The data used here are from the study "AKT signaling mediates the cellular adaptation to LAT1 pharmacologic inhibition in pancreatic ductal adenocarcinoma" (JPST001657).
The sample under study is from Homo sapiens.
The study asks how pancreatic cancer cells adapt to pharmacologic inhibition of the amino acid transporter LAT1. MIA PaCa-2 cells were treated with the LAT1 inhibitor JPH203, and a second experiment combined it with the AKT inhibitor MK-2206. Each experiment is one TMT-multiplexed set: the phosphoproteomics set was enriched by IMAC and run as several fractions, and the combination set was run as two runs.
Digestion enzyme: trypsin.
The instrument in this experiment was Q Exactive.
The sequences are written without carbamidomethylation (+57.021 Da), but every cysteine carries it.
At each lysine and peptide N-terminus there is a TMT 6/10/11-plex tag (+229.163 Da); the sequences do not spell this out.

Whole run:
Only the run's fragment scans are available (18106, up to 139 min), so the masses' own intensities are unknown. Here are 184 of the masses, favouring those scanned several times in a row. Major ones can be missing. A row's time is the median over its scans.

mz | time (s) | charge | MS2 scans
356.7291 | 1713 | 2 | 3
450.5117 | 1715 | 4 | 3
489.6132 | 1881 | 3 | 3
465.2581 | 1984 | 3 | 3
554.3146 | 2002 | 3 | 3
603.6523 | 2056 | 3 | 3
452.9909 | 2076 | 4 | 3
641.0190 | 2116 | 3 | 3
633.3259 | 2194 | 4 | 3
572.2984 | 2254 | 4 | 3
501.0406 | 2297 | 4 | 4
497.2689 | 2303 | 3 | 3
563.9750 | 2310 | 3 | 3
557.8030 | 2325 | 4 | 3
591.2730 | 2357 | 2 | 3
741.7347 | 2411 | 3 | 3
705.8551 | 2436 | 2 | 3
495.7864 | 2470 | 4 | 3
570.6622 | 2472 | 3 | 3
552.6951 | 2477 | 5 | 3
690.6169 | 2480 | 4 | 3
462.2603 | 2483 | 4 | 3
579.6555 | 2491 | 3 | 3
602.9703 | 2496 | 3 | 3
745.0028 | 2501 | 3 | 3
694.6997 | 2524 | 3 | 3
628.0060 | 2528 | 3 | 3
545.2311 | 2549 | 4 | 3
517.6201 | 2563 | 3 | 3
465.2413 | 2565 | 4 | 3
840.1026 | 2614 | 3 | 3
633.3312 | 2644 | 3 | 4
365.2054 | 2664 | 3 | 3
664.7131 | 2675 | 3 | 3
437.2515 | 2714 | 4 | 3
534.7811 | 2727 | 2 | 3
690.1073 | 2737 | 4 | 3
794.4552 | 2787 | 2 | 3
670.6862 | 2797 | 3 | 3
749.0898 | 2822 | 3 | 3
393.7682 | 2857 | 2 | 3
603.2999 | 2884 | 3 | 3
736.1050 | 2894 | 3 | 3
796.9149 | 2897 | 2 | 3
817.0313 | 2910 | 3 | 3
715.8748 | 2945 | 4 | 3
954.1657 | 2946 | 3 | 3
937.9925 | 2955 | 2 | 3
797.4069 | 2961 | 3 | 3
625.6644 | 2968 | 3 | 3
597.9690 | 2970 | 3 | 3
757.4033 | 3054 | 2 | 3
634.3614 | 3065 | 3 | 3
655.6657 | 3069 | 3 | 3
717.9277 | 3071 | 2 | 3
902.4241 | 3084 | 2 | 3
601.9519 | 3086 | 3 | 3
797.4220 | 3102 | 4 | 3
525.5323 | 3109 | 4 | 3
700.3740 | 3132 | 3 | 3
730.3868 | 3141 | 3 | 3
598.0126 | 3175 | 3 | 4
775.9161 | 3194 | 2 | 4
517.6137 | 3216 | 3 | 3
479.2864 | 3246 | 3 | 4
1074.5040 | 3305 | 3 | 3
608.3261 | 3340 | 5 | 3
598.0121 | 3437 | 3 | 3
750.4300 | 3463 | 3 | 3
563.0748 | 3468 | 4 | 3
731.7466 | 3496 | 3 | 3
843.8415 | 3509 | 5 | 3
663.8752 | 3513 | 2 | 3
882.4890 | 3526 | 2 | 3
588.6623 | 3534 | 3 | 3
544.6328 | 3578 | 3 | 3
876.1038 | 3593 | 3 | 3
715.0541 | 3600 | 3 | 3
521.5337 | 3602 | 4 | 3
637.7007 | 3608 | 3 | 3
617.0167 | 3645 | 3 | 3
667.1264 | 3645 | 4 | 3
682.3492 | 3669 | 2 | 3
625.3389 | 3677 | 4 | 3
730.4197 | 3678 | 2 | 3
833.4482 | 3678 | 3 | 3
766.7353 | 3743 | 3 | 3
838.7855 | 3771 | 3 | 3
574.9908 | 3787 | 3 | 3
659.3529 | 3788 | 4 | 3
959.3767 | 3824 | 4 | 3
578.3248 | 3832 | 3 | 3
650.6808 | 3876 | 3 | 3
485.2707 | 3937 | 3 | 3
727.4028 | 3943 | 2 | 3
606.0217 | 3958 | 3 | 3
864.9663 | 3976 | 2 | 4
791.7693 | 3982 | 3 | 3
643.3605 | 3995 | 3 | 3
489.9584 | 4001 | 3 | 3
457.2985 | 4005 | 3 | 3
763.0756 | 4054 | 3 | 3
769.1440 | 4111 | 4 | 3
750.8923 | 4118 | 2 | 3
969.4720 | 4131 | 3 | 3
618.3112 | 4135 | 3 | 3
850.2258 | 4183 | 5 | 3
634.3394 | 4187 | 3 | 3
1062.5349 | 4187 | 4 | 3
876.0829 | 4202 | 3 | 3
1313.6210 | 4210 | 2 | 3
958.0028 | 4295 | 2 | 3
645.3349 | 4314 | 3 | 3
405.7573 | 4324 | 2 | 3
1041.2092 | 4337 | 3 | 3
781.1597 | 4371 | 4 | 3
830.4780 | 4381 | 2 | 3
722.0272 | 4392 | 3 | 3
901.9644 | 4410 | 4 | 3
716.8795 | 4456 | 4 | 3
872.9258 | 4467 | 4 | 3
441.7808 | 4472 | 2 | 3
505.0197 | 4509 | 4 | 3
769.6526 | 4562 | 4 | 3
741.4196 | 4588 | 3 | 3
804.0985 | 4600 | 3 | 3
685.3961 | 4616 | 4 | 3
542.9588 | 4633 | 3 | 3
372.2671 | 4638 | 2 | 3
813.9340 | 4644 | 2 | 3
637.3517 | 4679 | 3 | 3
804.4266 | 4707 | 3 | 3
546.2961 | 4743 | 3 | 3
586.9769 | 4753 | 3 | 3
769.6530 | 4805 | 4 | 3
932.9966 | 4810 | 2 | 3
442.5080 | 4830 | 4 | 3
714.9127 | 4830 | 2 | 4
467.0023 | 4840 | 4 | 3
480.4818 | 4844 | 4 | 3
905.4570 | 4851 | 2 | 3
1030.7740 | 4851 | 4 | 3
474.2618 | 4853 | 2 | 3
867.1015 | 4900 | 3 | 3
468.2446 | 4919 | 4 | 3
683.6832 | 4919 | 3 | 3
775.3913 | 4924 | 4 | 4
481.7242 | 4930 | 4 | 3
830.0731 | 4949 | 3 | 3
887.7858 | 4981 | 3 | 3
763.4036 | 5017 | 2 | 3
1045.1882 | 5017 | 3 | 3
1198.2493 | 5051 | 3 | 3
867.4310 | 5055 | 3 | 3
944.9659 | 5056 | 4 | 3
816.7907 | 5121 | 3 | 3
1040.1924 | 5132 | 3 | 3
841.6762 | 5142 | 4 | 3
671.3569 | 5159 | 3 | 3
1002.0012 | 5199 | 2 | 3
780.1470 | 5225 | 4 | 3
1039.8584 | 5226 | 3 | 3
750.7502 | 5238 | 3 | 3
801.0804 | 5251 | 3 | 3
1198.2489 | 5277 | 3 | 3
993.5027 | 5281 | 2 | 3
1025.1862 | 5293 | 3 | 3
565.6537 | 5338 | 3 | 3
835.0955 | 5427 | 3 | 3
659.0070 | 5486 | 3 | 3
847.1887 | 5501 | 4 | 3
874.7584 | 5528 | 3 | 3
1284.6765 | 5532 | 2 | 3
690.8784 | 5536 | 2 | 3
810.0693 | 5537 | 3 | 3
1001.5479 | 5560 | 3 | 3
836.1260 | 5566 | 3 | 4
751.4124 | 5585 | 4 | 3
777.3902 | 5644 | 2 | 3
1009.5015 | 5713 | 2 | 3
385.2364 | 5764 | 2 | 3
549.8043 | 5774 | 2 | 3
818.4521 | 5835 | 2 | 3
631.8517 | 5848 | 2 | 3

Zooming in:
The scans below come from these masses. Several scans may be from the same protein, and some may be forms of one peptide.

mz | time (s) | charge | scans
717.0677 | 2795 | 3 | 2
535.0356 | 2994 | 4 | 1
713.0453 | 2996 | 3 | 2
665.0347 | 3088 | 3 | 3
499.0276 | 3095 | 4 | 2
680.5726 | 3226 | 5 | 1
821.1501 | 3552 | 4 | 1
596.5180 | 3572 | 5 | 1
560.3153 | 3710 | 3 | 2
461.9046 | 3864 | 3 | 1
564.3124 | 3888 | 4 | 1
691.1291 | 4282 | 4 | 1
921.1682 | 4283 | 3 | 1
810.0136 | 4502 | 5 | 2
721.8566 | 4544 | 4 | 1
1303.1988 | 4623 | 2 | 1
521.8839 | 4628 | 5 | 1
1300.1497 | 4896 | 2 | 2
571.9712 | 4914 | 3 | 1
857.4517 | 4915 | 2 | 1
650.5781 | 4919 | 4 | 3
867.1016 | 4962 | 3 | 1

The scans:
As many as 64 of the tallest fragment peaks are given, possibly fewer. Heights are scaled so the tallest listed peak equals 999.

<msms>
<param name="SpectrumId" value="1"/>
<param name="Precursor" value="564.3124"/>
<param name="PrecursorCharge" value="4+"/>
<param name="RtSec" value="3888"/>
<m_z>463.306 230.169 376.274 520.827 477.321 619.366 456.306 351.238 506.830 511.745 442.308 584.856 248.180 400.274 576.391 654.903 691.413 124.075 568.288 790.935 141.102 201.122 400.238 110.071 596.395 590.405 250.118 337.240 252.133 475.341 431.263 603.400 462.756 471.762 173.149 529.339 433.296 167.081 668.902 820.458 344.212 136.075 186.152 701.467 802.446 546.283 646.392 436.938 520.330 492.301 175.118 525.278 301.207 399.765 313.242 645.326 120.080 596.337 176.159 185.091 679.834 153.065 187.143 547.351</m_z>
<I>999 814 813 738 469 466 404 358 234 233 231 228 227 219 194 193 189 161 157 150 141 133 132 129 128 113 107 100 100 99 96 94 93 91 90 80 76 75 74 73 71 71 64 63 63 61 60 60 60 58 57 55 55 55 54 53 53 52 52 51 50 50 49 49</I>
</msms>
Peaks accounted for: 376.274 y1 +K | 463.306 y2 +S | 576.391 y3 +L | 691.413 y4 +D | 820.458 y5 +E | 344.212 b1 +N | 701.467 b2 +K | 351.238 b2++ | 399.765 b3++ +P | 456.306 b4++ +L | 520.827 b5++ +E | 584.856 b6++ +Q | 802.446 y5-H2O | 619.366 b7-H3PO4++ | 668.902 b8-H3PO4++ | 790.935 b10-H3PO4++ | 201.122 internal LS | 230.169 cleaved tag
Candidate: NKPLEQS(+79.97)VEDLSK
Confidence: very strong, 99%
Protein: Formin-like protein 1 (FMNL1, O95466)

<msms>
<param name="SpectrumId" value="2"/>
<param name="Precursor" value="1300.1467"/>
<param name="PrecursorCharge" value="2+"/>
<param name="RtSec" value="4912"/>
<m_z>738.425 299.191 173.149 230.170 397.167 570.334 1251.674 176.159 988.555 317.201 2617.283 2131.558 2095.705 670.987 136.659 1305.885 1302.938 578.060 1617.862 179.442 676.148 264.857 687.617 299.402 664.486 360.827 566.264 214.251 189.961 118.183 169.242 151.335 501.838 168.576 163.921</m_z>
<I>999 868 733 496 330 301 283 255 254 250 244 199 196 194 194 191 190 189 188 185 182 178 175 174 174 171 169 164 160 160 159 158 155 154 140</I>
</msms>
Peaks accounted for: 570.334 y6 | 738.425 y8 +PA | 988.555 y10 +HL | 397.167 b1 +S(+79.97) | 230.170 cleaved tag
Candidate: S(+79.97)PTMEQAVQTASAHLPAPAAVGR
Confidence: weak, 60%
Protein: Protein LSM14 homolog A (LSM14A, Q8ND56), if the peptide is right

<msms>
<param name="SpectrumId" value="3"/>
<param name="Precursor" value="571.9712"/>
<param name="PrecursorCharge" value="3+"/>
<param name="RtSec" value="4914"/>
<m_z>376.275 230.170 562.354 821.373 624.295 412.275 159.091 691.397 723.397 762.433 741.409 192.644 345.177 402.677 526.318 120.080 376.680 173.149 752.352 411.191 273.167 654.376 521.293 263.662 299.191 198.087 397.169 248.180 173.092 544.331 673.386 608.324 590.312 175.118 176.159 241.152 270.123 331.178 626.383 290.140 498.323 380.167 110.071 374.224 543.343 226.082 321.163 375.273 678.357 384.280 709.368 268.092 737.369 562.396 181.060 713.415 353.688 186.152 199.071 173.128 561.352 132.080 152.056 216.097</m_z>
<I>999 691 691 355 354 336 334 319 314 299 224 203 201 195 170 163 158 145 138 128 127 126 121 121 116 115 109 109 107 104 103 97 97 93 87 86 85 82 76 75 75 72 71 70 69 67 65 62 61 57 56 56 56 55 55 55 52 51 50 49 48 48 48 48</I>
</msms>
Peaks accounted for: 376.275 y1 +K | 562.354 y2 +W | 691.397 y3 +E | 762.433 y4 +A | 397.169 b1 +S(+79.97) | 624.295 b3 +LN | 752.352 b4 +Q | 273.167 y2-NH3++ | 673.386 y3-H2O | 412.275 b2-H3PO4 | 526.318 b3-H3PO4 | 654.376 b4-H3PO4 | 741.409 b5-H3PO4 | 821.373 b5-H2O | 198.087 internal QS-H2O | 216.097 internal QS | 159.091 immonium W | 230.170 cleaved tag
Candidate: S(+79.97)LNQSLAEWK
Confidence: very strong, 99%
Protein: Sodium/potassium-transporting ATPase subunit beta-3 (ATP1B3, P54709)

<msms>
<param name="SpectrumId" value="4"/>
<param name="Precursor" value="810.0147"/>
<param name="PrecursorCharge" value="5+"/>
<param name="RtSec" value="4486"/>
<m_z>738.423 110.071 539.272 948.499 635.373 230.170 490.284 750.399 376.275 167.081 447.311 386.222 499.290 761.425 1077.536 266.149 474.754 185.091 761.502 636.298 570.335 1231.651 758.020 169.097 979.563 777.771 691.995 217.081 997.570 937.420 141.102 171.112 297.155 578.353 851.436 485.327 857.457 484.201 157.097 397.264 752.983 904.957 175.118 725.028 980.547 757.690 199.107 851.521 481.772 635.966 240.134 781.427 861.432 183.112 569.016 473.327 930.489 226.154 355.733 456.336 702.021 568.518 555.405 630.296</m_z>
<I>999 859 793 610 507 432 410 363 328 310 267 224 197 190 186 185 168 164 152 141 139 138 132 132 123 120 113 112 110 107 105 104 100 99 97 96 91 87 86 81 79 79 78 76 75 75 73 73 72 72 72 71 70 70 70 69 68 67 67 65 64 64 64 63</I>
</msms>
Peaks accounted for: 175.118 y1 +R | 570.335 y6 | 738.423 y8 +PA | 484.201 b2 +SS(+79.97) | 937.420 b6 | 725.028 b14+++ | 386.222 b2-H3PO4 | 240.134 internal APA | 266.149 internal PAP | 110.071 immonium H | 230.170 cleaved tag
Candidate: SS(+79.97)PQLDPLRKS(+79.97)PTM(+15.99)EQAVQTASAHLPAPAAVGR
Confidence: very weak, 20%
Runners-up: SS(+79.97)PQLDPLRKSPTM(+15.99)EQAVQTAS(+79.97)AHLPAPAAVGR - very weak, 15%; SS(+79.97)PQLDPLRKSPTM(+15.99)EQAVQT(+79.97)ASAHLPAPAAVGR - very weak, 5%; SS(+79.97)PQLDPLRKSPT(+79.97)M(+15.99)EQAVQTASAHLPAPAAVGR - very weak, 5%
Positional isomers that this scan does not fully resolve.
Protein: Protein LSM14 homolog A (LSM14A, Q8ND56), if the peptide is right

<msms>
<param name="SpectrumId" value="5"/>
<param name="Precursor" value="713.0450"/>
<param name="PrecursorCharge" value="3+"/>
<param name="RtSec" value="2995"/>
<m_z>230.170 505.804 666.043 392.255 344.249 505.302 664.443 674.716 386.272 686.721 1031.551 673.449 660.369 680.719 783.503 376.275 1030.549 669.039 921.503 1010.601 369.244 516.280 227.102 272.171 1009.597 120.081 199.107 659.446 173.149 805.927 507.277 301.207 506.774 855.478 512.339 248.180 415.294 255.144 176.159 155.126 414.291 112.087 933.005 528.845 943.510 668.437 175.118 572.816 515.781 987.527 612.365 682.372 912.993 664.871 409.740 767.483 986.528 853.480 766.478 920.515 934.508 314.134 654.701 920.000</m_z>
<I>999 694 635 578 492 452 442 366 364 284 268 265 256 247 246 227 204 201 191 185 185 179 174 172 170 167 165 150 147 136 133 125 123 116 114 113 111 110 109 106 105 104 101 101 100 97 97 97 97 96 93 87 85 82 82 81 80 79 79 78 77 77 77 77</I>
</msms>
Peaks accounted for: 175.118 y1 +R | 272.171 y2 +P | 783.503 y5 +GPK | 392.255 y5++ | 1009.597 y7 +PE | 505.302 y7++ | 386.272 b1 +R | 612.365 b3 +PE | 255.144 y2-NH3 | 766.478 y5-NH3 | 682.372 b4-NH3 | 1030.549 b7-H3PO4 | 515.781 b7-H3PO4++ | 314.134 internal PES | 512.339 internal GPK | 112.087 immonium R-NH3 | 120.081 immonium F | 230.170 cleaved tag | 1010.601 y7 isotope
Candidate: RPESFTT(+79.97)PEGPKPR
Confidence: moderate, 75%
Runners-up: RPESFT(+79.97)TPEGPKPR - very weak, 5%; RPES(+79.97)FTTPEGPKPR - very weak, 5%
Positional isomers that this scan does not fully resolve.
Protein: Histone RNA hairpin-binding protein (SLBP, Q14493)

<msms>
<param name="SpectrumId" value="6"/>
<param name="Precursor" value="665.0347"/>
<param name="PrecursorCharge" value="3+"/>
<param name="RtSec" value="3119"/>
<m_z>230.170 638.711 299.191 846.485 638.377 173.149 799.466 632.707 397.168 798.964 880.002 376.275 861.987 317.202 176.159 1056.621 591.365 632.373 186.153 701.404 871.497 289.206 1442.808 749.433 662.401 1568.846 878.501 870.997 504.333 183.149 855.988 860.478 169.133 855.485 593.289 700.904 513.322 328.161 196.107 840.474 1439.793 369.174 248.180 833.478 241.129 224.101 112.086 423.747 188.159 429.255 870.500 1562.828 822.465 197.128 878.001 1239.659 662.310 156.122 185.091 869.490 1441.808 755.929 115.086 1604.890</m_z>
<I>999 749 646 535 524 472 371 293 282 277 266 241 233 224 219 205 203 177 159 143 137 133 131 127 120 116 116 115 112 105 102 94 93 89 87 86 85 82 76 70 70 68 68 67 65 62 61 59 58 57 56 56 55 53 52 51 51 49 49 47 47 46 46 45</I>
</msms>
Peaks accounted for: 376.275 y1 +K | 504.333 y2 +Q | 591.365 y3 +S | 662.401 y4 +A | 749.433 y5 +S | 846.485 y6 +P | 423.747 y6++ | 1056.621 y8 +PL | 700.904 y11++ +STR | 798.964 y13++ +PV | 397.168 b1 +S(+79.97) | 593.289 b3 +PV | 662.310 b4-H2O | 369.174 a1 | 632.373 precursor-H3PO4+++ | 112.086 immonium R-NH3 | 230.170 cleaved tag | 632.707 precursor-H3PO4+++ isotope | 701.404 y11++ isotope | 799.466 y13++ isotope
Candidate: S(+79.97)PVSTRPLPSASQK
Confidence: very strong, 99%
Protein: Protein LSM14 homolog A (LSM14A, Q8ND56)

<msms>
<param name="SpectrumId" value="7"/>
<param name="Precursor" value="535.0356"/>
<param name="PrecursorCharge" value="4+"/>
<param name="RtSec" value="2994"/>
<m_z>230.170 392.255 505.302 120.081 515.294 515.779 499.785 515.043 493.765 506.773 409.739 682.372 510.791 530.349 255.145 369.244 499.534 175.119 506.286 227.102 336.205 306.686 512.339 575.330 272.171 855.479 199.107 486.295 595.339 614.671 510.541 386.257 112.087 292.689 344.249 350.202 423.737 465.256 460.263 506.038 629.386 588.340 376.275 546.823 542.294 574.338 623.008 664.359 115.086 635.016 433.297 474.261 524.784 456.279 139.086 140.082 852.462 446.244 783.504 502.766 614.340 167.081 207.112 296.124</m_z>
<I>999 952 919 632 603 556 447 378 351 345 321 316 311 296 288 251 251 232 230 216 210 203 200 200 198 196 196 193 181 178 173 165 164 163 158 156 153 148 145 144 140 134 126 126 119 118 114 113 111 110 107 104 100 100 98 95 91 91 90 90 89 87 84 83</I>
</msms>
Peaks accounted for: 175.119 y1 +R | 272.171 y2 +P | 783.504 y5 +GPK | 392.255 y5++ | 505.302 y7++ +PE | 306.686 b3++ +RPE | 350.202 b4++ +S | 423.737 b5++ +F | 474.261 b6++ +T | 255.145 y2-NH3 | 546.823 y8-H3PO4++ | 595.339 b3-NH3 | 682.372 b4-NH3 | 465.256 b6-H2O++ | 515.779 b7-H3PO4++ | 510.541 precursor-H3PO4++++ | 512.339 internal GPK | 112.087 immonium R-NH3 | 120.081 immonium F | 230.170 cleaved tag | 510.791 precursor-H3PO4++++ isotope
Candidate: RPESFTT(+79.97)PEGPKPR
Confidence: strong, 95%
Protein: Histone RNA hairpin-binding protein (SLBP, Q14493)

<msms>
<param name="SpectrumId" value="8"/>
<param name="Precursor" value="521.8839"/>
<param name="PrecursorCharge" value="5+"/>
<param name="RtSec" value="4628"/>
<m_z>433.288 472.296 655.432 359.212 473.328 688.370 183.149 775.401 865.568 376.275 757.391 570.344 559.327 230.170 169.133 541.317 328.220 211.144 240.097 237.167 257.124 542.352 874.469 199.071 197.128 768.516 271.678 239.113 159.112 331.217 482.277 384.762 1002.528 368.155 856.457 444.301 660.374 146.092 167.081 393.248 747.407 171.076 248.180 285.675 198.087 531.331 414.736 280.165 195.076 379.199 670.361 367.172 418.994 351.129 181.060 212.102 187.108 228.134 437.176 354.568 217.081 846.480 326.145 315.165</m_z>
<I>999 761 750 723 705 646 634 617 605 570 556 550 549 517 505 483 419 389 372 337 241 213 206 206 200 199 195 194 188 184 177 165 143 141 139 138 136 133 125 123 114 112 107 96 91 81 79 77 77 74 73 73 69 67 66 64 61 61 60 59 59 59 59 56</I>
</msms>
Peaks accounted for: 376.275 y1 +K | 473.328 y2 +P | 237.167 y2++ | 482.277 y6++ | 359.212 b1 +E | 472.296 b2 +L | 559.327 b3 +S | 688.370 b4 +E | 775.401 b5 +S | 874.469 b6 +V | 1002.528 b7 +Q | 542.352 y3-H3PO4 | 271.678 y3-H3PO4++ | 655.432 y4-H3PO4 | 328.220 y4-H3PO4++ | 768.516 y5-H3PO4 | 384.762 y5-H3PO4++ | 865.568 y6-H3PO4 | 433.288 y6-H3PO4++ | 541.317 b3-H2O | 670.361 b4-H2O | 757.391 b5-H2O | 856.457 b6-H2O | 331.217 a1 | 444.301 a2 | 531.331 a3 | 660.374 a4 | 747.407 a5 | 846.480 a6 | 159.112 internal SV-CO | 169.133 internal PV-CO | 183.149 internal PL-CO | 187.108 internal SV | 197.128 internal PV | 199.071 internal SE-H2O | 211.144 internal PL | 217.081 internal SE | 228.134 internal VQ | 257.124 internal QQ | 315.165 internal SVQ | 230.170 cleaved tag
Candidate: ELSESVQQQSTPVPLIS(+79.97)PK
Confidence: very strong, 99%
Protein: MYND-type zinc finger-containing chromatin reader ZMYND8 (ZMYND8, Q9ULU4)

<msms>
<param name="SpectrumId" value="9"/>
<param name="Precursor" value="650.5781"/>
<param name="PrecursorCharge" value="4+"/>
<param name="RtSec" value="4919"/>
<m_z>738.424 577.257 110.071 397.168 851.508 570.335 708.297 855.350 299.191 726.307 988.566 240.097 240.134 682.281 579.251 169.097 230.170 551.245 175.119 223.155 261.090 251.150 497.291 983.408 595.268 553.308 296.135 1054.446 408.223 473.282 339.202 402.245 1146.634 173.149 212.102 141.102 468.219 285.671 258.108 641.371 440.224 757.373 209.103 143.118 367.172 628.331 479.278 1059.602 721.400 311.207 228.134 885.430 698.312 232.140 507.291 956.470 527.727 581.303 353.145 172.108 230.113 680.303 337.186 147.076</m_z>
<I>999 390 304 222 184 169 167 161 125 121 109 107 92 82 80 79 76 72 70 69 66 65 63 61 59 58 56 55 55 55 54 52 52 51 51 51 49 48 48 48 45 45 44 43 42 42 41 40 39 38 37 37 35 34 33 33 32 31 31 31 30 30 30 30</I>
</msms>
Peaks accounted for: 175.119 y1 +R | 232.140 y2 +G | 402.245 y4 +AV | 473.282 y5 +A | 570.335 y6 +P | 285.671 y6++ | 641.371 y7 +A | 738.424 y8 +P | 851.508 y9 +L | 988.566 y10 +H | 1059.602 y11 +A | 1146.634 y12 +S | 397.168 b1 +S(+79.97) | 595.268 b3 +PT | 726.307 b4 +M | 855.350 b5 +E | 983.408 b6 +Q | 1054.446 b7 +A | 553.308 y6-NH3 | 721.400 y8-NH3 | 497.291 b3-H3PO4 | 577.257 b3-H2O | 628.331 b4-H3PO4 | 708.297 b4-H2O | 757.373 b5-H3PO4 | 885.430 b6-H3PO4 | 956.470 b7-H3PO4 | 698.312 a4 | 141.102 internal PA-CO | 169.097 internal PA | 209.103 internal AH | 212.102 internal QT-H2O | 223.155 internal HL-CO | 228.134 internal VQ | 230.113 internal QT | 240.097 internal EQ-H2O | 240.134 internal APA | 251.150 internal HL | 258.108 internal EQ | 261.090 internal ME | 296.135 internal SAH | 337.186 internal PAPA | 339.202 internal PAAV | 367.172 internal ASAH | 408.223 internal PAPAA | 507.291 internal PAPAAV | 110.071 immonium H | 230.170 cleaved tag
Candidate: S(+79.97)PTMEQAVQTASAHLPAPAAVGR
Confidence: very strong, 99%
Protein: Protein LSM14 homolog A (LSM14A, Q8ND56)

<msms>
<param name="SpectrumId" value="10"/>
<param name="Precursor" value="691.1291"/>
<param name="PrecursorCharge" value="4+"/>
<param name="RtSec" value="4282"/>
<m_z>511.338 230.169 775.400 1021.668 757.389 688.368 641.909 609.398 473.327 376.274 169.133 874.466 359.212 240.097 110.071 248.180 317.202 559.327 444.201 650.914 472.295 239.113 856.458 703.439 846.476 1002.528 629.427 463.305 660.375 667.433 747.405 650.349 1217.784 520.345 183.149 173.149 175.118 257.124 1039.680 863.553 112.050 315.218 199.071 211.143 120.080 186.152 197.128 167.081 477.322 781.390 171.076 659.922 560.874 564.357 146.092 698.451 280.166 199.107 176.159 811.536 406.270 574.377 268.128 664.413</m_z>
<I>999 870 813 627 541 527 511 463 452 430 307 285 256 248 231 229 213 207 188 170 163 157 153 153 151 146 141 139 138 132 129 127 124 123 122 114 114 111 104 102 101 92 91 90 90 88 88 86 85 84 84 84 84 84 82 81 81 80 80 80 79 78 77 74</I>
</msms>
Compared with scan 8, this peptide measures about 156.10 Da heavier. The peaks in common include scan 8's b1, b2, b3, b4, b5, b6 and b7. Moved by the same mass, divided by the ion's charge: scan 8's y2 to 629.427 (y3 here), y2++ to 315.218 (y3++ here).
Peaks accounted for: 175.118 y1 +R | 629.427 y3 +PK | 315.218 y3++ | 359.212 b1 +E | 472.295 b2 +L | 559.327 b3 +S | 688.368 b4 +E | 775.400 b5 +S | 874.466 b6 +V | 1002.528 b7 +Q | 698.451 y4-H3PO4 | 811.536 y5-H3PO4 | 406.270 y5-H3PO4++ | 1021.668 y7-H3PO4 | 511.338 y7-H3PO4++ | 560.874 y8-H3PO4++ | 1217.784 y9-H3PO4 | 609.398 y9-H3PO4++ | 659.922 y10-H3PO4++ | 703.439 y11-H3PO4++ | 757.389 b5-H2O | 856.458 b6-H2O | 660.375 a4 | 747.405 a5 | 846.476 a6 | 169.133 internal PV-CO | 183.149 internal PL-CO | 197.128 internal PV | 199.107 internal TP | 211.143 internal PL | 257.124 internal QQ | 520.345 internal PVPLI | 230.169 cleaved tag
Candidate: ELSESVQQQSTPVPLIS(+79.97)PKR
Confidence: very strong, 99%
Protein: MYND-type zinc finger-containing chromatin reader ZMYND8 (ZMYND8, Q9ULU4)

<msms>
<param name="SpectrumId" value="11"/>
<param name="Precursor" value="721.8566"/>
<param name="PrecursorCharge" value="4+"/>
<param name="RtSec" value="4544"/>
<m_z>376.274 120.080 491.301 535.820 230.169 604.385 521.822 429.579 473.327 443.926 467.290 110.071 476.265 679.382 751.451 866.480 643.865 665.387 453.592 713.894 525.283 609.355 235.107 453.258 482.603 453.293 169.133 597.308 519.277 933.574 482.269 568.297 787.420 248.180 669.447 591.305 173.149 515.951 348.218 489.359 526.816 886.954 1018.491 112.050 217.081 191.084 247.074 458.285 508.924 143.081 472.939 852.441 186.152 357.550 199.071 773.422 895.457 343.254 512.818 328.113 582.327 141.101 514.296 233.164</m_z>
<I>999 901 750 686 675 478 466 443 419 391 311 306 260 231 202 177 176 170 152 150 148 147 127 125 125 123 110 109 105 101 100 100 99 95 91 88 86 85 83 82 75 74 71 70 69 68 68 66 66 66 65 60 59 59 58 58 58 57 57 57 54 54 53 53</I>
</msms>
Peaks accounted for: 376.274 y1 +K | 491.301 y2 +D | 604.385 y3 +L | 751.451 y4 +F | 866.480 y5 +D | 933.574 b5 | 467.290 b5++ | 535.820 b6++ +H | 357.550 b6+++ | 609.355 b7++ +F | 458.285 b5-H2O++ | 526.816 b6-H2O++ | 643.865 b8-H3PO4++ | 679.382 b9-H3PO4++ | 787.420 b11-H3PO4++ | 895.457 b13-H3PO4++ | 1018.491 b15-H3PO4++ | 199.071 internal SE-H2O | 217.081 internal SE | 247.074 internal MD | 110.071 immonium H | 120.080 immonium F | 230.169 cleaved tag
Candidate: KATSSHFS(+79.97)ASEESMDFLDK
Confidence: very strong, 98%
Protein: MYND-type zinc finger-containing chromatin reader ZMYND8 (ZMYND8, Q9ULU4)

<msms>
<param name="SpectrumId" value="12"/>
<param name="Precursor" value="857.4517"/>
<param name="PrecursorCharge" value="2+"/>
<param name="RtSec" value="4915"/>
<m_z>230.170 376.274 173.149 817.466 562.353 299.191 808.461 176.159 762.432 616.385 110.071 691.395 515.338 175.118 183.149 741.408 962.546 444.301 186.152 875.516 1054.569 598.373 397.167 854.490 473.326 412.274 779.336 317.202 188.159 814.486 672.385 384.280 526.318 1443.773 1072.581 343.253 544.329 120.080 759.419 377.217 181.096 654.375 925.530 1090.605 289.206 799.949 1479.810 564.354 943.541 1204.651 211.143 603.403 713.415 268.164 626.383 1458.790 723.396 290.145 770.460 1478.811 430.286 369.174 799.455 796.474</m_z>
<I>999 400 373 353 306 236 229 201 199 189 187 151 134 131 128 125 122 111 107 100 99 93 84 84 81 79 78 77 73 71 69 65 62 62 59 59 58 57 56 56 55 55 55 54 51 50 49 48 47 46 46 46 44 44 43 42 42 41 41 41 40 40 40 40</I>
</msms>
The same neutral mass as scan 3, at another charge and at about the same time. Recurring here: that scan's b1, y1, y2, y3 and y4.
Peaks accounted for: 376.274 y1 +K | 562.353 y2 +W | 691.395 y3 +E | 762.432 y4 +A | 875.516 y5 +L | 962.546 y6 +S | 1090.605 y7 +Q | 1204.651 y8 +N | 397.167 b1 +S(+79.97) | 412.274 b2-H3PO4 | 526.318 b3-H3PO4 | 654.375 b4-H3PO4 | 741.408 b5-H3PO4 | 854.490 b6-H3PO4 | 925.530 b7-H3PO4 | 1054.569 b8-H3PO4 | 369.174 a1 | 808.461 precursor-H3PO4++ | 230.170 cleaved tag
Candidate: S(+79.97)LNQSLAEWK
Confidence: very strong, 98%
Protein: Sodium/potassium-transporting ATPase subunit beta-3 (ATP1B3, P54709)

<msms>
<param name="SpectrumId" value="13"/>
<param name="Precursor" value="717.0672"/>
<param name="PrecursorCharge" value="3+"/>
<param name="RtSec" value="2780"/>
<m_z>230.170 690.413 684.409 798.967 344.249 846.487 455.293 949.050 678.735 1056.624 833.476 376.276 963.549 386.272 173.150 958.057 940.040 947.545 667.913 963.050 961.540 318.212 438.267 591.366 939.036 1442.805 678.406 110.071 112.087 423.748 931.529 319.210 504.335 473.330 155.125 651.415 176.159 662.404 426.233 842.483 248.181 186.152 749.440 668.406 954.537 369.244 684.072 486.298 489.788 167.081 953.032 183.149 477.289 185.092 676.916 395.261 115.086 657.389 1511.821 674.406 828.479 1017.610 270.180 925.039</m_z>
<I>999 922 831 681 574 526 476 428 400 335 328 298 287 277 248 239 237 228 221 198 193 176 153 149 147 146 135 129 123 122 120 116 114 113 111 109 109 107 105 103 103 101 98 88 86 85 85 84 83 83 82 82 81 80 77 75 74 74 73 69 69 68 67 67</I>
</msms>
Against scan 6, the neutral mass is about 156.10 Da heavier. Recurring here: scan 6's y2, y3, y4, y5, y6, y6++, y8 and y13++.
Peaks accounted for: 376.276 y1 +K | 504.335 y2 +Q | 591.366 y3 +S | 662.404 y4 +A | 749.440 y5 +S | 846.487 y6 +P | 423.748 y6++ | 1056.624 y8 +PL | 657.389 y10++ +TR | 798.967 y13++ +PVS | 386.272 b1 +R | 828.479 y6-H2O | 833.476 y14-H3PO4++ | 455.293 b2-H3PO4 | 651.415 b4-H3PO4 | 684.409 precursor-H3PO4+++ | 112.087 immonium R-NH3 | 230.170 cleaved tag
Candidate: RS(+79.97)PVSTRPLPSASQK
Confidence: strong, 95%
Protein: Protein LSM14 homolog A (LSM14A, Q8ND56)

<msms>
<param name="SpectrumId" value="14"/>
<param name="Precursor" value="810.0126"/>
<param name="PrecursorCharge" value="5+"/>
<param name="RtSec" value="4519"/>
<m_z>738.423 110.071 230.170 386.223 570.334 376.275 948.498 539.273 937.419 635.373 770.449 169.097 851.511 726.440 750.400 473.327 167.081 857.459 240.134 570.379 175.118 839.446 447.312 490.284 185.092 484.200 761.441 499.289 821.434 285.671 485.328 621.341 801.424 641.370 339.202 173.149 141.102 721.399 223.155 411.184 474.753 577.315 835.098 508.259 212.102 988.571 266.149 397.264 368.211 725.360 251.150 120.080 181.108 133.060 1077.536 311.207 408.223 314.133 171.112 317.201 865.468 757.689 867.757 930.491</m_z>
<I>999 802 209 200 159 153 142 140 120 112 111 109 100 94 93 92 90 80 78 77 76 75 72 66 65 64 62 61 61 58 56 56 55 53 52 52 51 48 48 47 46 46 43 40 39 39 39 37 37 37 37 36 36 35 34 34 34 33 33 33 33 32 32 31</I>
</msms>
Compared with scan 9, the neutral mass is about 1446.74 Da heavier. Shared peaks include that scan's y1, y6, y6++, y7, y8, y9 and y10.
Peaks accounted for: 175.118 y1 +R | 570.334 y6 | 285.671 y6++ | 641.370 y7 +A | 738.423 y8 +P | 851.511 y9 +L | 988.571 y10 +H | 317.201 b1 +S | 484.200 b2 +S(+79.97) | 937.419 b6 | 721.399 y8-NH3 | 386.223 b2-H3PO4 | 839.446 b6-H3PO4 | 865.468 b11-H3PO4++ | 141.102 internal PA-CO | 169.097 internal PA | 171.112 internal AV | 223.155 internal HL-CO | 240.134 internal APA | 251.150 internal HL | 266.149 internal PAP | 339.202 internal PQL | 408.223 internal PAPAA | 110.071 immonium H | 230.170 cleaved tag
Candidate: SS(+79.97)PQLDPLRKS(+79.97)PTM(+15.99)EQAVQTASAHLPAPAAVGR
Confidence: moderate, 70%
Runners-up: SS(+79.97)PQLDPLRKSPTM(+15.99)EQAVQTAS(+79.97)AHLPAPAAVGR - very weak, 5%
Positional isomers that this scan does not fully resolve.
Protein: Protein LSM14 homolog A (LSM14A, Q8ND56), if the peptide is right

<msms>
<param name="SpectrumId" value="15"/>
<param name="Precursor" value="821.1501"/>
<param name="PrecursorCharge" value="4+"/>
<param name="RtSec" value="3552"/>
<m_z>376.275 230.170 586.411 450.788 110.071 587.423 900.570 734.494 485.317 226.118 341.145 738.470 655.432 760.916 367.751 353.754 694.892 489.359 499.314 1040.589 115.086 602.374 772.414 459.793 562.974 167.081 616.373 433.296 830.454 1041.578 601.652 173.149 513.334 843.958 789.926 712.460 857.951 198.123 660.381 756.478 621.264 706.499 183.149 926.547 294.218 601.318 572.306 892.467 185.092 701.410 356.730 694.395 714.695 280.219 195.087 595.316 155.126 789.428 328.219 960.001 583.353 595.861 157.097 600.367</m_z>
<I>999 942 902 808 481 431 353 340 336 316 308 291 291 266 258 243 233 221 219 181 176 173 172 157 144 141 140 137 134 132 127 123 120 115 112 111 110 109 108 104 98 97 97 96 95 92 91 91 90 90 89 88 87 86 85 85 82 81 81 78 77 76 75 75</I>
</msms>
Peaks accounted for: 376.275 y1 +K | 489.359 y2 +I | 586.411 y3 +P | 587.423 b1 +K | 294.218 b1++ | 734.494 b2 +F | 367.751 b2++ | 655.432 y4-H3PO4 | 328.219 y4-H3PO4++ | 756.478 y5-H3PO4 | 900.570 b4-H3PO4 | 450.788 b4-H3PO4++ | 499.314 b5-H3PO4++ | 616.373 b7-H3PO4++ | 706.499 a2 | 157.097 internal SP-CO | 167.081 internal SP-H2O | 185.092 internal SP | 195.087 internal GH | 198.123 internal PQ-CO | 226.118 internal PQ | 341.145 internal PQD | 110.071 immonium H | 230.170 cleaved tag
Candidate: KFPS(+79.97)PPHSSNGHSPQDTSTS(+79.97)PIK isolated at M+1
Confidence: weak, 60%
Protein: MYND-type zinc finger-containing chromatin reader ZMYND8 (ZMYND8, Q9ULU4), if the peptide is right

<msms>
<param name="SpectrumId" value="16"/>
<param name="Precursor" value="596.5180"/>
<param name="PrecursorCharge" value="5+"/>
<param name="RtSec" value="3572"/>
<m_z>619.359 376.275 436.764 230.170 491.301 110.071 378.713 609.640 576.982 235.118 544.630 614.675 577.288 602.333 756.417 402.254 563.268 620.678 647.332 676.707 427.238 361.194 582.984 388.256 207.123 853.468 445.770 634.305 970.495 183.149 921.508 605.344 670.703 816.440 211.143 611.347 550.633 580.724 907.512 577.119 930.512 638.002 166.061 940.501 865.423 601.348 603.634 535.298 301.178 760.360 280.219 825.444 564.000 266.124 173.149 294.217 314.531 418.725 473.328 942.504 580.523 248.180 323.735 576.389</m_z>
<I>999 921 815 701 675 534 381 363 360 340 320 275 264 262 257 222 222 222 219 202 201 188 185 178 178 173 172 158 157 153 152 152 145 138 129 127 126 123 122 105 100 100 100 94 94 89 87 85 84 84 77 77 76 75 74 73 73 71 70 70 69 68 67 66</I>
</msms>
Peaks accounted for: 376.275 y1 +K | 491.301 y2 +D | 619.359 y3 +Q | 756.417 y4 +H | 378.713 y4++ | 853.468 y5 +P | 427.238 y5++ | 940.501 y6 +S | 638.002 y14+++ | 294.217 b1++ +K | 402.254 b3++ +SE | 970.495 b4 +S(+79.97) | 865.423 b10++ | 577.288 b10+++ | 609.640 b11+++ +P | 647.332 b12+++ +L | 601.348 y3-H2O | 602.333 y3-NH3 | 301.178 y3-H2O++ | 418.725 y5-NH3++ | 436.764 b4-H3PO4++ | 816.440 b10-H3PO4++ | 921.508 b12-H3PO4++ | 942.504 a4 | 183.149 internal PL-CO | 207.123 internal PH-CO | 211.143 internal PL | 235.118 internal PH | 266.124 internal HQ | 760.360 internal PFRETE | 110.071 immonium H | 230.170 cleaved tag
Candidate: KSES(+79.97)PFRETEPLVSPHQDK
Confidence: strong, 90%
Runners-up: KSESPFRET(+79.97)EPLVSPHQDK - very weak, 10%
Positional isomers that this scan does not fully resolve.
Protein: Histone-lysine N-methyltransferase SETD2 (SETD2, Q9BYW2)

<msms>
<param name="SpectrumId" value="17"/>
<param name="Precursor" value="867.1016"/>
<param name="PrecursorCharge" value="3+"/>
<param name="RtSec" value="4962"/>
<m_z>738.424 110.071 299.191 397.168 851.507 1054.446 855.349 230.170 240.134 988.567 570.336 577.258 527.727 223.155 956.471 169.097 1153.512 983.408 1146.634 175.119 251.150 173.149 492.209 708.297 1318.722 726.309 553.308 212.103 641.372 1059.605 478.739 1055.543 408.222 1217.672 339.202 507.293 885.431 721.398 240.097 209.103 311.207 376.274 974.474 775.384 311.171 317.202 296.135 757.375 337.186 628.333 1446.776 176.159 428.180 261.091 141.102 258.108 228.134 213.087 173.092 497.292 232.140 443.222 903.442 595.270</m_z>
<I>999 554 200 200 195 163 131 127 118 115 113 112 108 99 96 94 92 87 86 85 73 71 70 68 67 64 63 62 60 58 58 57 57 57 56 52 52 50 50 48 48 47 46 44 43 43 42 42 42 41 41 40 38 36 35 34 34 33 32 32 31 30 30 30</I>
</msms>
The same neutral mass as scan 9, at another charge. Shared peaks include scan 9's y2, y6, y7, y8, y9, y10, y11 and y12.
Peaks accounted for: 175.119 y1 +R | 232.140 y2 +G | 570.336 y6 | 641.372 y7 +A | 738.424 y8 +P | 851.507 y9 +L | 988.567 y10 +H | 1059.605 y11 +A | 1146.634 y12 +S | 1217.672 y13 +A | 1318.722 y14 +T | 1446.776 y15 +Q | 397.168 b1 +S(+79.97) | 595.270 b3 +PT | 726.309 b4 +M | 855.349 b5 +E | 983.408 b6 +Q | 1054.446 b7 +A | 1153.512 b8 +V | 553.308 y6-NH3 | 721.398 y8-NH3 | 497.292 b3-H3PO4 | 577.258 b3-H2O | 628.333 b4-H3PO4 | 708.297 b4-H2O | 757.375 b5-H3PO4 | 885.431 b6-H3PO4 | 956.471 b7-H3PO4 | 1055.543 b8-H3PO4 | 141.102 internal PA-CO | 169.097 internal PA | 173.092 internal TA | 209.103 internal AH | 223.155 internal HL-CO | 228.134 internal VQ | 240.097 internal EQ-H2O | 240.134 internal APA | 251.150 internal HL | 258.108 internal EQ | 261.091 internal ME | 296.135 internal SAH | 311.171 internal APAA | 337.186 internal PAPA | 339.202 internal PAAV | 408.222 internal PAPAA | 507.293 internal PAPAAV | 110.071 immonium H | 230.170 cleaved tag
Candidate: S(+79.97)PTMEQAVQTASAHLPAPAAVGR
Confidence: very strong, 99%
Protein: Protein LSM14 homolog A (LSM14A, Q8ND56)

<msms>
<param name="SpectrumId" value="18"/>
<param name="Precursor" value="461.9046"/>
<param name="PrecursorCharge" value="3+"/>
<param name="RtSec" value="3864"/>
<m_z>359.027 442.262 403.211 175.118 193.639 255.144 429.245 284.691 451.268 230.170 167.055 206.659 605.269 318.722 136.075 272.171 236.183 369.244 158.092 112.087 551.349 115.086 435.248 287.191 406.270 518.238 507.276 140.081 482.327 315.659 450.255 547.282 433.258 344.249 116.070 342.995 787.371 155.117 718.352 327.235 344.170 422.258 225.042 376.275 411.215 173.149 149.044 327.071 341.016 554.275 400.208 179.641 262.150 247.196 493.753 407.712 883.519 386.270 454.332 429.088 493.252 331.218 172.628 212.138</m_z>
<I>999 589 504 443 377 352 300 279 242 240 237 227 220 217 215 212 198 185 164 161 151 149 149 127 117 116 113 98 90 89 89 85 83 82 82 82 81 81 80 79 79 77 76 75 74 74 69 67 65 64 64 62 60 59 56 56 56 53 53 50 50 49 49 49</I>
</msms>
Peaks accounted for: 175.118 y1 +R | 272.171 y2 +P | 403.211 y3 +M | 518.238 y4 +D | 605.269 y5 +S | 718.352 y6 +L | 386.270 b1 +R | 193.639 b1++ | 158.092 y1-NH3 | 255.144 y2-NH3 | 787.371 y7-H3PO4 | 482.327 b2-NH3 | 284.691 b3-H3PO4++ | 883.519 b6-H3PO4 | 442.262 b6-H3PO4++ | 429.245 precursor-H3PO4+++ | 112.087 immonium R-NH3 | 230.170 cleaved tag
Candidate: RIS(+79.97)LSDMPR
Confidence: very strong, 99%
Protein: MYND-type zinc finger-containing chromatin reader ZMYND8 (ZMYND8, Q9ULU4)

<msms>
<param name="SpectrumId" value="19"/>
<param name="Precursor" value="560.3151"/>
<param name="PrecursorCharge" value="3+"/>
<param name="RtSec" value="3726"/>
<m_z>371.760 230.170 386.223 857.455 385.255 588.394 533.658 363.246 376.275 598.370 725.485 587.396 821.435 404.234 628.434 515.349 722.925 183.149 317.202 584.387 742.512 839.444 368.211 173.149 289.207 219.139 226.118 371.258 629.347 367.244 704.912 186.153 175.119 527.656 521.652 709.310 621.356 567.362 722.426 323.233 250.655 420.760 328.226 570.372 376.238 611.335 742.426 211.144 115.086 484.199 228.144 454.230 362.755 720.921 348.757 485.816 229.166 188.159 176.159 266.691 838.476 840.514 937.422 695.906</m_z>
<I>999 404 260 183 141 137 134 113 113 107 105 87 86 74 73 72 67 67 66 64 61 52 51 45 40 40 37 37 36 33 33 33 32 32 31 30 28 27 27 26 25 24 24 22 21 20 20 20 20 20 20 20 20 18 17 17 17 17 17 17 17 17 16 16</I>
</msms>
Peaks accounted for: 376.275 y1 +K | 266.691 y2++ +R | 323.233 y3++ +L | 742.512 y4 +P | 371.760 y4++ | 485.816 y6++ +LD | 598.370 y8++ +PQ | 317.202 b1 +S | 484.199 b2 +S(+79.97) | 709.310 b4 +PQ | 937.422 b6 +LD | 515.349 y2-NH3 | 628.434 y3-NH3 | 725.485 y4-NH3 | 363.246 y4-NH3++ | 840.514 y5-NH3 | 420.760 y5-NH3++ | 386.223 b2-H3PO4 | 611.335 b4-H3PO4 | 839.444 b6-H3PO4 | 289.207 a1 | 527.656 precursor-H3PO4+++ | 183.149 internal PL-CO | 211.144 internal PL | 226.118 internal PQ | 367.244 internal PLR | 454.230 internal PQLD | 230.170 cleaved tag
Candidate: SS(+79.97)PQLDPLRK
Confidence: very strong, 98%
Protein: Protein LSM14 homolog A (LSM14A, Q8ND56)

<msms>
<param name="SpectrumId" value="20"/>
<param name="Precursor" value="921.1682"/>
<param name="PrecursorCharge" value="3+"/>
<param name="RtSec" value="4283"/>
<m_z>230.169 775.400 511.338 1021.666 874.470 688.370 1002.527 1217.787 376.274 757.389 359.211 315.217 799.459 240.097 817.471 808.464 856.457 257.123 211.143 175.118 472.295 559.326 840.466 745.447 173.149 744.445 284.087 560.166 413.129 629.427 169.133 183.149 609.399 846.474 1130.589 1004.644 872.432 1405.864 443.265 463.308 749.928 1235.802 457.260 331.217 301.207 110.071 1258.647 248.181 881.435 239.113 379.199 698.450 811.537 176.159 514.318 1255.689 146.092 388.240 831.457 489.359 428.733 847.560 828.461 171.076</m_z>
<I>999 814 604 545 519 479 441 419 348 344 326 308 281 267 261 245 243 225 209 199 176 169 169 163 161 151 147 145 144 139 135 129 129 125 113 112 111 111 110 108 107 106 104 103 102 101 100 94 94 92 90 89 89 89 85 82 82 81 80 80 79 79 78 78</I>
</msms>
Same neutral mass as scan 10, in a different charge state and at about the same time. The peaks in common include scan 10's b3, b4, b5, b6, b7, y1, y3 and y3++.
Peaks accounted for: 175.118 y1 +R | 629.427 y3 +PK | 315.217 y3++ | 359.211 b1 +E | 472.295 b2 +L | 559.326 b3 +S | 688.370 b4 +E | 775.400 b5 +S | 874.470 b6 +V | 1002.527 b7 +Q | 1130.589 b8 +Q | 1258.647 b9 +Q | 698.450 y4-H3PO4 | 811.537 y5-H3PO4 | 1021.666 y7-H3PO4 | 511.338 y7-H3PO4++ | 1217.787 y9-H3PO4 | 609.399 y9-H3PO4++ | 1405.864 y11-H3PO4 | 757.389 b5-H2O | 856.457 b6-H2O | 331.217 a1 | 846.474 a6 | 183.149 internal PL-CO | 211.143 internal PL | 257.123 internal QQ | 230.169 cleaved tag
Candidate: ELSESVQQQSTPVPLIS(+79.97)PKR
Confidence: very strong, 99%
Protein: MYND-type zinc finger-containing chromatin reader ZMYND8 (ZMYND8, Q9ULU4)

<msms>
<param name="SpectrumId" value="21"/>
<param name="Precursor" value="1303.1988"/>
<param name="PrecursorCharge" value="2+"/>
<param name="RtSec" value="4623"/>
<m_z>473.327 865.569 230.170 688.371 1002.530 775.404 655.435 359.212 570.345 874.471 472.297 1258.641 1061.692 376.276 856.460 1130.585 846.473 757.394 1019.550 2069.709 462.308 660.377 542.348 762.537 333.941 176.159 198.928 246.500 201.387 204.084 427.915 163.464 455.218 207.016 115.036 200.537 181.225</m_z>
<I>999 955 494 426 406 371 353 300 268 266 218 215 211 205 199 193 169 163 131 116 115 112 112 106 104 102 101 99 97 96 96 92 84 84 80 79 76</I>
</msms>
The same neutral mass as scan 8, in a different charge state and at about the same time. The peaks in common include scan 8's b1, b2, b4, b5, b6, b7, y1 and y2.
Peaks accounted for: 376.276 y1 +K | 473.327 y2 +P | 359.212 b1 +E | 472.297 b2 +L | 688.371 b4 +SE | 775.404 b5 +S | 874.471 b6 +V | 1002.530 b7 +Q | 1130.585 b8 +Q | 1258.641 b9 +Q | 542.348 y3-H3PO4 | 655.435 y4-H3PO4 | 865.569 y6-H3PO4 | 1061.692 y8-H3PO4 | 757.394 b5-H2O | 856.460 b6-H2O | 660.377 a4 | 846.473 a6 | 230.170 cleaved tag
Candidate: ELSESVQQQSTPVPLIS(+79.97)PK
Confidence: very strong, 99%
Protein: MYND-type zinc finger-containing chromatin reader ZMYND8 (ZMYND8, Q9ULU4)

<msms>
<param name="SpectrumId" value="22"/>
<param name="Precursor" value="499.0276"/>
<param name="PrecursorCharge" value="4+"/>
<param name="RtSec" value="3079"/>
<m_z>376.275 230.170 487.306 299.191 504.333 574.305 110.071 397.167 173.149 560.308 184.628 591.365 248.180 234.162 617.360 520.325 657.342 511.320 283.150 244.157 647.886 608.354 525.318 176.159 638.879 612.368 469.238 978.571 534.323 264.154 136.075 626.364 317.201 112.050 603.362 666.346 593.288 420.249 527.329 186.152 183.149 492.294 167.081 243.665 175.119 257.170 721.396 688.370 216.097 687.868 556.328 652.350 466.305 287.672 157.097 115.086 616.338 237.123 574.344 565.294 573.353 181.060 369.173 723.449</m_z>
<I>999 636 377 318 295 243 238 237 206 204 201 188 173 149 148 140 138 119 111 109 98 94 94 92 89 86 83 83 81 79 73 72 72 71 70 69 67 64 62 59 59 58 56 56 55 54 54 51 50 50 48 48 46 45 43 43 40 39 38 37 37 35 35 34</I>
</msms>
Same neutral mass as scan 6, at another charge. The peaks in common include that scan's b1, b3, y1, y2 and y3.
Peaks accounted for: 376.275 y1 +K | 504.333 y2 +Q | 591.365 y3 +S | 397.167 b1 +S(+79.97) | 593.288 b3 +PV | 469.238 b6++ +STR | 574.305 b8++ +PL | 666.346 b10++ +PS | 487.306 y2-NH3 | 244.157 y2-NH3++ | 573.353 y3-H2O | 574.344 y3-NH3 | 287.672 y3-NH3++ | 420.249 b6-H3PO4++ | 525.318 b8-H3PO4++ | 617.360 b10-H3PO4++ | 657.342 b10-H2O++ | 369.173 a1 | 565.294 a3 | 216.097 internal SQ | 230.170 cleaved tag
Candidate: S(+79.97)PVSTRPLPSASQK
Confidence: strong, 95%
Protein: Protein LSM14 homolog A (LSM14A, Q8ND56)

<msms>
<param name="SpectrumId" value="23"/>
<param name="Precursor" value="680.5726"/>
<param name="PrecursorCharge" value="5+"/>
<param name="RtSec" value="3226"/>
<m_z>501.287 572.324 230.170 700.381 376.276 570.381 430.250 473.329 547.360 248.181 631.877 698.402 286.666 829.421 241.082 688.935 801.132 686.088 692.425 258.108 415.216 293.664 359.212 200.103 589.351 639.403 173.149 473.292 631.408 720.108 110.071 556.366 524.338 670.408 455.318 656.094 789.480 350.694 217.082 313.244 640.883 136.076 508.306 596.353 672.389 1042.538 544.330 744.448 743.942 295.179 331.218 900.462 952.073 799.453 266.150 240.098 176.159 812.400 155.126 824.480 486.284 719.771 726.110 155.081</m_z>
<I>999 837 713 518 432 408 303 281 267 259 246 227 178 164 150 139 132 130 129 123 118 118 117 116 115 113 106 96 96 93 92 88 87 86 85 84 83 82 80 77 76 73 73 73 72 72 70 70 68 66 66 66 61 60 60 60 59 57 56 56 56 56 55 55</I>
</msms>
Peaks accounted for: 376.276 y1 +K | 473.329 y2 +P | 570.381 y3 +P | 596.353 y6++ +PKS(+79.97) | 486.284 y9+++ +PPA | 359.212 b1 +E | 430.250 b2 +A | 501.287 b3 +A | 572.324 b4 +A | 700.381 b5 +Q | 829.421 b6 +E | 900.462 b7 +A | 455.318 y2-H2O | 639.403 y4-H3PO4 | 547.360 y6-H3PO4++ | 631.408 y8-H3PO4++ | 744.448 y10-H3PO4++ | 812.400 b6-NH3 | 331.218 a1 | 473.292 a3 | 544.330 a4 | 672.389 a5 | 155.081 internal PG | 200.103 internal AQ | 217.082 internal DT | 240.098 internal QE-H2O | 258.108 internal QE | 266.150 internal PPA | 698.402 internal PGKGE | 230.170 cleaved tag
Candidate: EAAAQEAGADTPGKGEPPAPKS(+79.97)PPK isolated at M+1
Confidence: strong, 90%
Runners-up: EAAAQEAGADT(+79.97)PGKGEPPAPKSPPK isolated at M+1 - very weak, 5%
Positional isomers that this scan does not fully resolve.
Protein: Formin-like protein 1 (FMNL1, O95466)

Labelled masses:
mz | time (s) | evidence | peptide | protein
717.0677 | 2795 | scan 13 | RS(+79.97)PVSTRPLPSASQK | LSM14A
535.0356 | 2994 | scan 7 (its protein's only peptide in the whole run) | RPESFTT(+79.97)PEGPKPR | SLBP (rests on one peptide)
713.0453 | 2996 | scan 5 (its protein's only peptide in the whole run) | RPESFTT(+79.97)PEGPKPR (site uncertain) | SLBP (rests on one peptide)
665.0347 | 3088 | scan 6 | S(+79.97)PVSTRPLPSASQK | LSM14A
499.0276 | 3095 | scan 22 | S(+79.97)PVSTRPLPSASQK | LSM14A
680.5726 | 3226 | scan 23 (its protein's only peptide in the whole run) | EAAAQEAGADTPGKGEPPAPKS(+79.97)PPK isolated at M+1 (site uncertain) | FMNL1 (rests on one peptide)
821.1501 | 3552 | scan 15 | KFPS(+79.97)PPHSSNGHSPQDTSTS(+79.97)PIK isolated at M+1 (uncertain) | ZMYND8, if the peptide is right
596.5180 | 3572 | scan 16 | KSES(+79.97)PFRETEPLVSPHQDK (site uncertain) | SETD2
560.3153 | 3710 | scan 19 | SS(+79.97)PQLDPLRK | LSM14A
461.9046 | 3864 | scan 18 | RIS(+79.97)LSDMPR | ZMYND8
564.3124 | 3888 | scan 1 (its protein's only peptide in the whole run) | NKPLEQS(+79.97)VEDLSK | FMNL1 (rests on one peptide)
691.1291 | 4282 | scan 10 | ELSESVQQQSTPVPLIS(+79.97)PKR | ZMYND8
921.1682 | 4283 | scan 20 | ELSESVQQQSTPVPLIS(+79.97)PKR | ZMYND8
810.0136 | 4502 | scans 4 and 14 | SS(+79.97)PQLDPLRKS(+79.97)PTM(+15.99)EQAVQTASAHLPAPAAVGR (uncertain) | LSM14A, if the peptide is right
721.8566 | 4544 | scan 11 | KATSSHFS(+79.97)ASEESMDFLDK | ZMYND8
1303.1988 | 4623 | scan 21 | ELSESVQQQSTPVPLIS(+79.97)PK | ZMYND8
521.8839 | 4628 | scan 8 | ELSESVQQQSTPVPLIS(+79.97)PK | ZMYND8
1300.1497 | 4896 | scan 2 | S(+79.97)PTMEQAVQTASAHLPAPAAVGR (uncertain) | LSM14A, if the peptide is right
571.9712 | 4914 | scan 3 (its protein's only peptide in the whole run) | S(+79.97)LNQSLAEWK | ATP1B3 (rests on one peptide)
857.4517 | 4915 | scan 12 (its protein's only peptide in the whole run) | S(+79.97)LNQSLAEWK | ATP1B3 (rests on one peptide)
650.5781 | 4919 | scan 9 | S(+79.97)PTMEQAVQTASAHLPAPAAVGR | LSM14A
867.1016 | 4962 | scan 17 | S(+79.97)PTMEQAVQTASAHLPAPAAVGR | LSM14A

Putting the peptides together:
- Scans 1 and 23: 2 peptides of Formin-like protein 1 (FMNL1, O95466). These scans cover residues 178-190 and 1010-1034 of its 1100 residues.
- Scans 6, 9, 13, 17, 19 and 22: 4 peptides of Protein LSM14 homolog A (LSM14A, Q8ND56). These scans cover residues 182-229 of its 463 residues. Scans 2, 4 and 14 may belong here too.
- Scans 8, 10, 11, 18, 20 and 21: 4 peptides of MYND-type zinc finger-containing chromatin reader ZMYND8 (ZMYND8, Q9ULU4). These scans cover residues 423-431, 453-471 and 531-550 of its 1186 residues. Scan 15 may belong here too.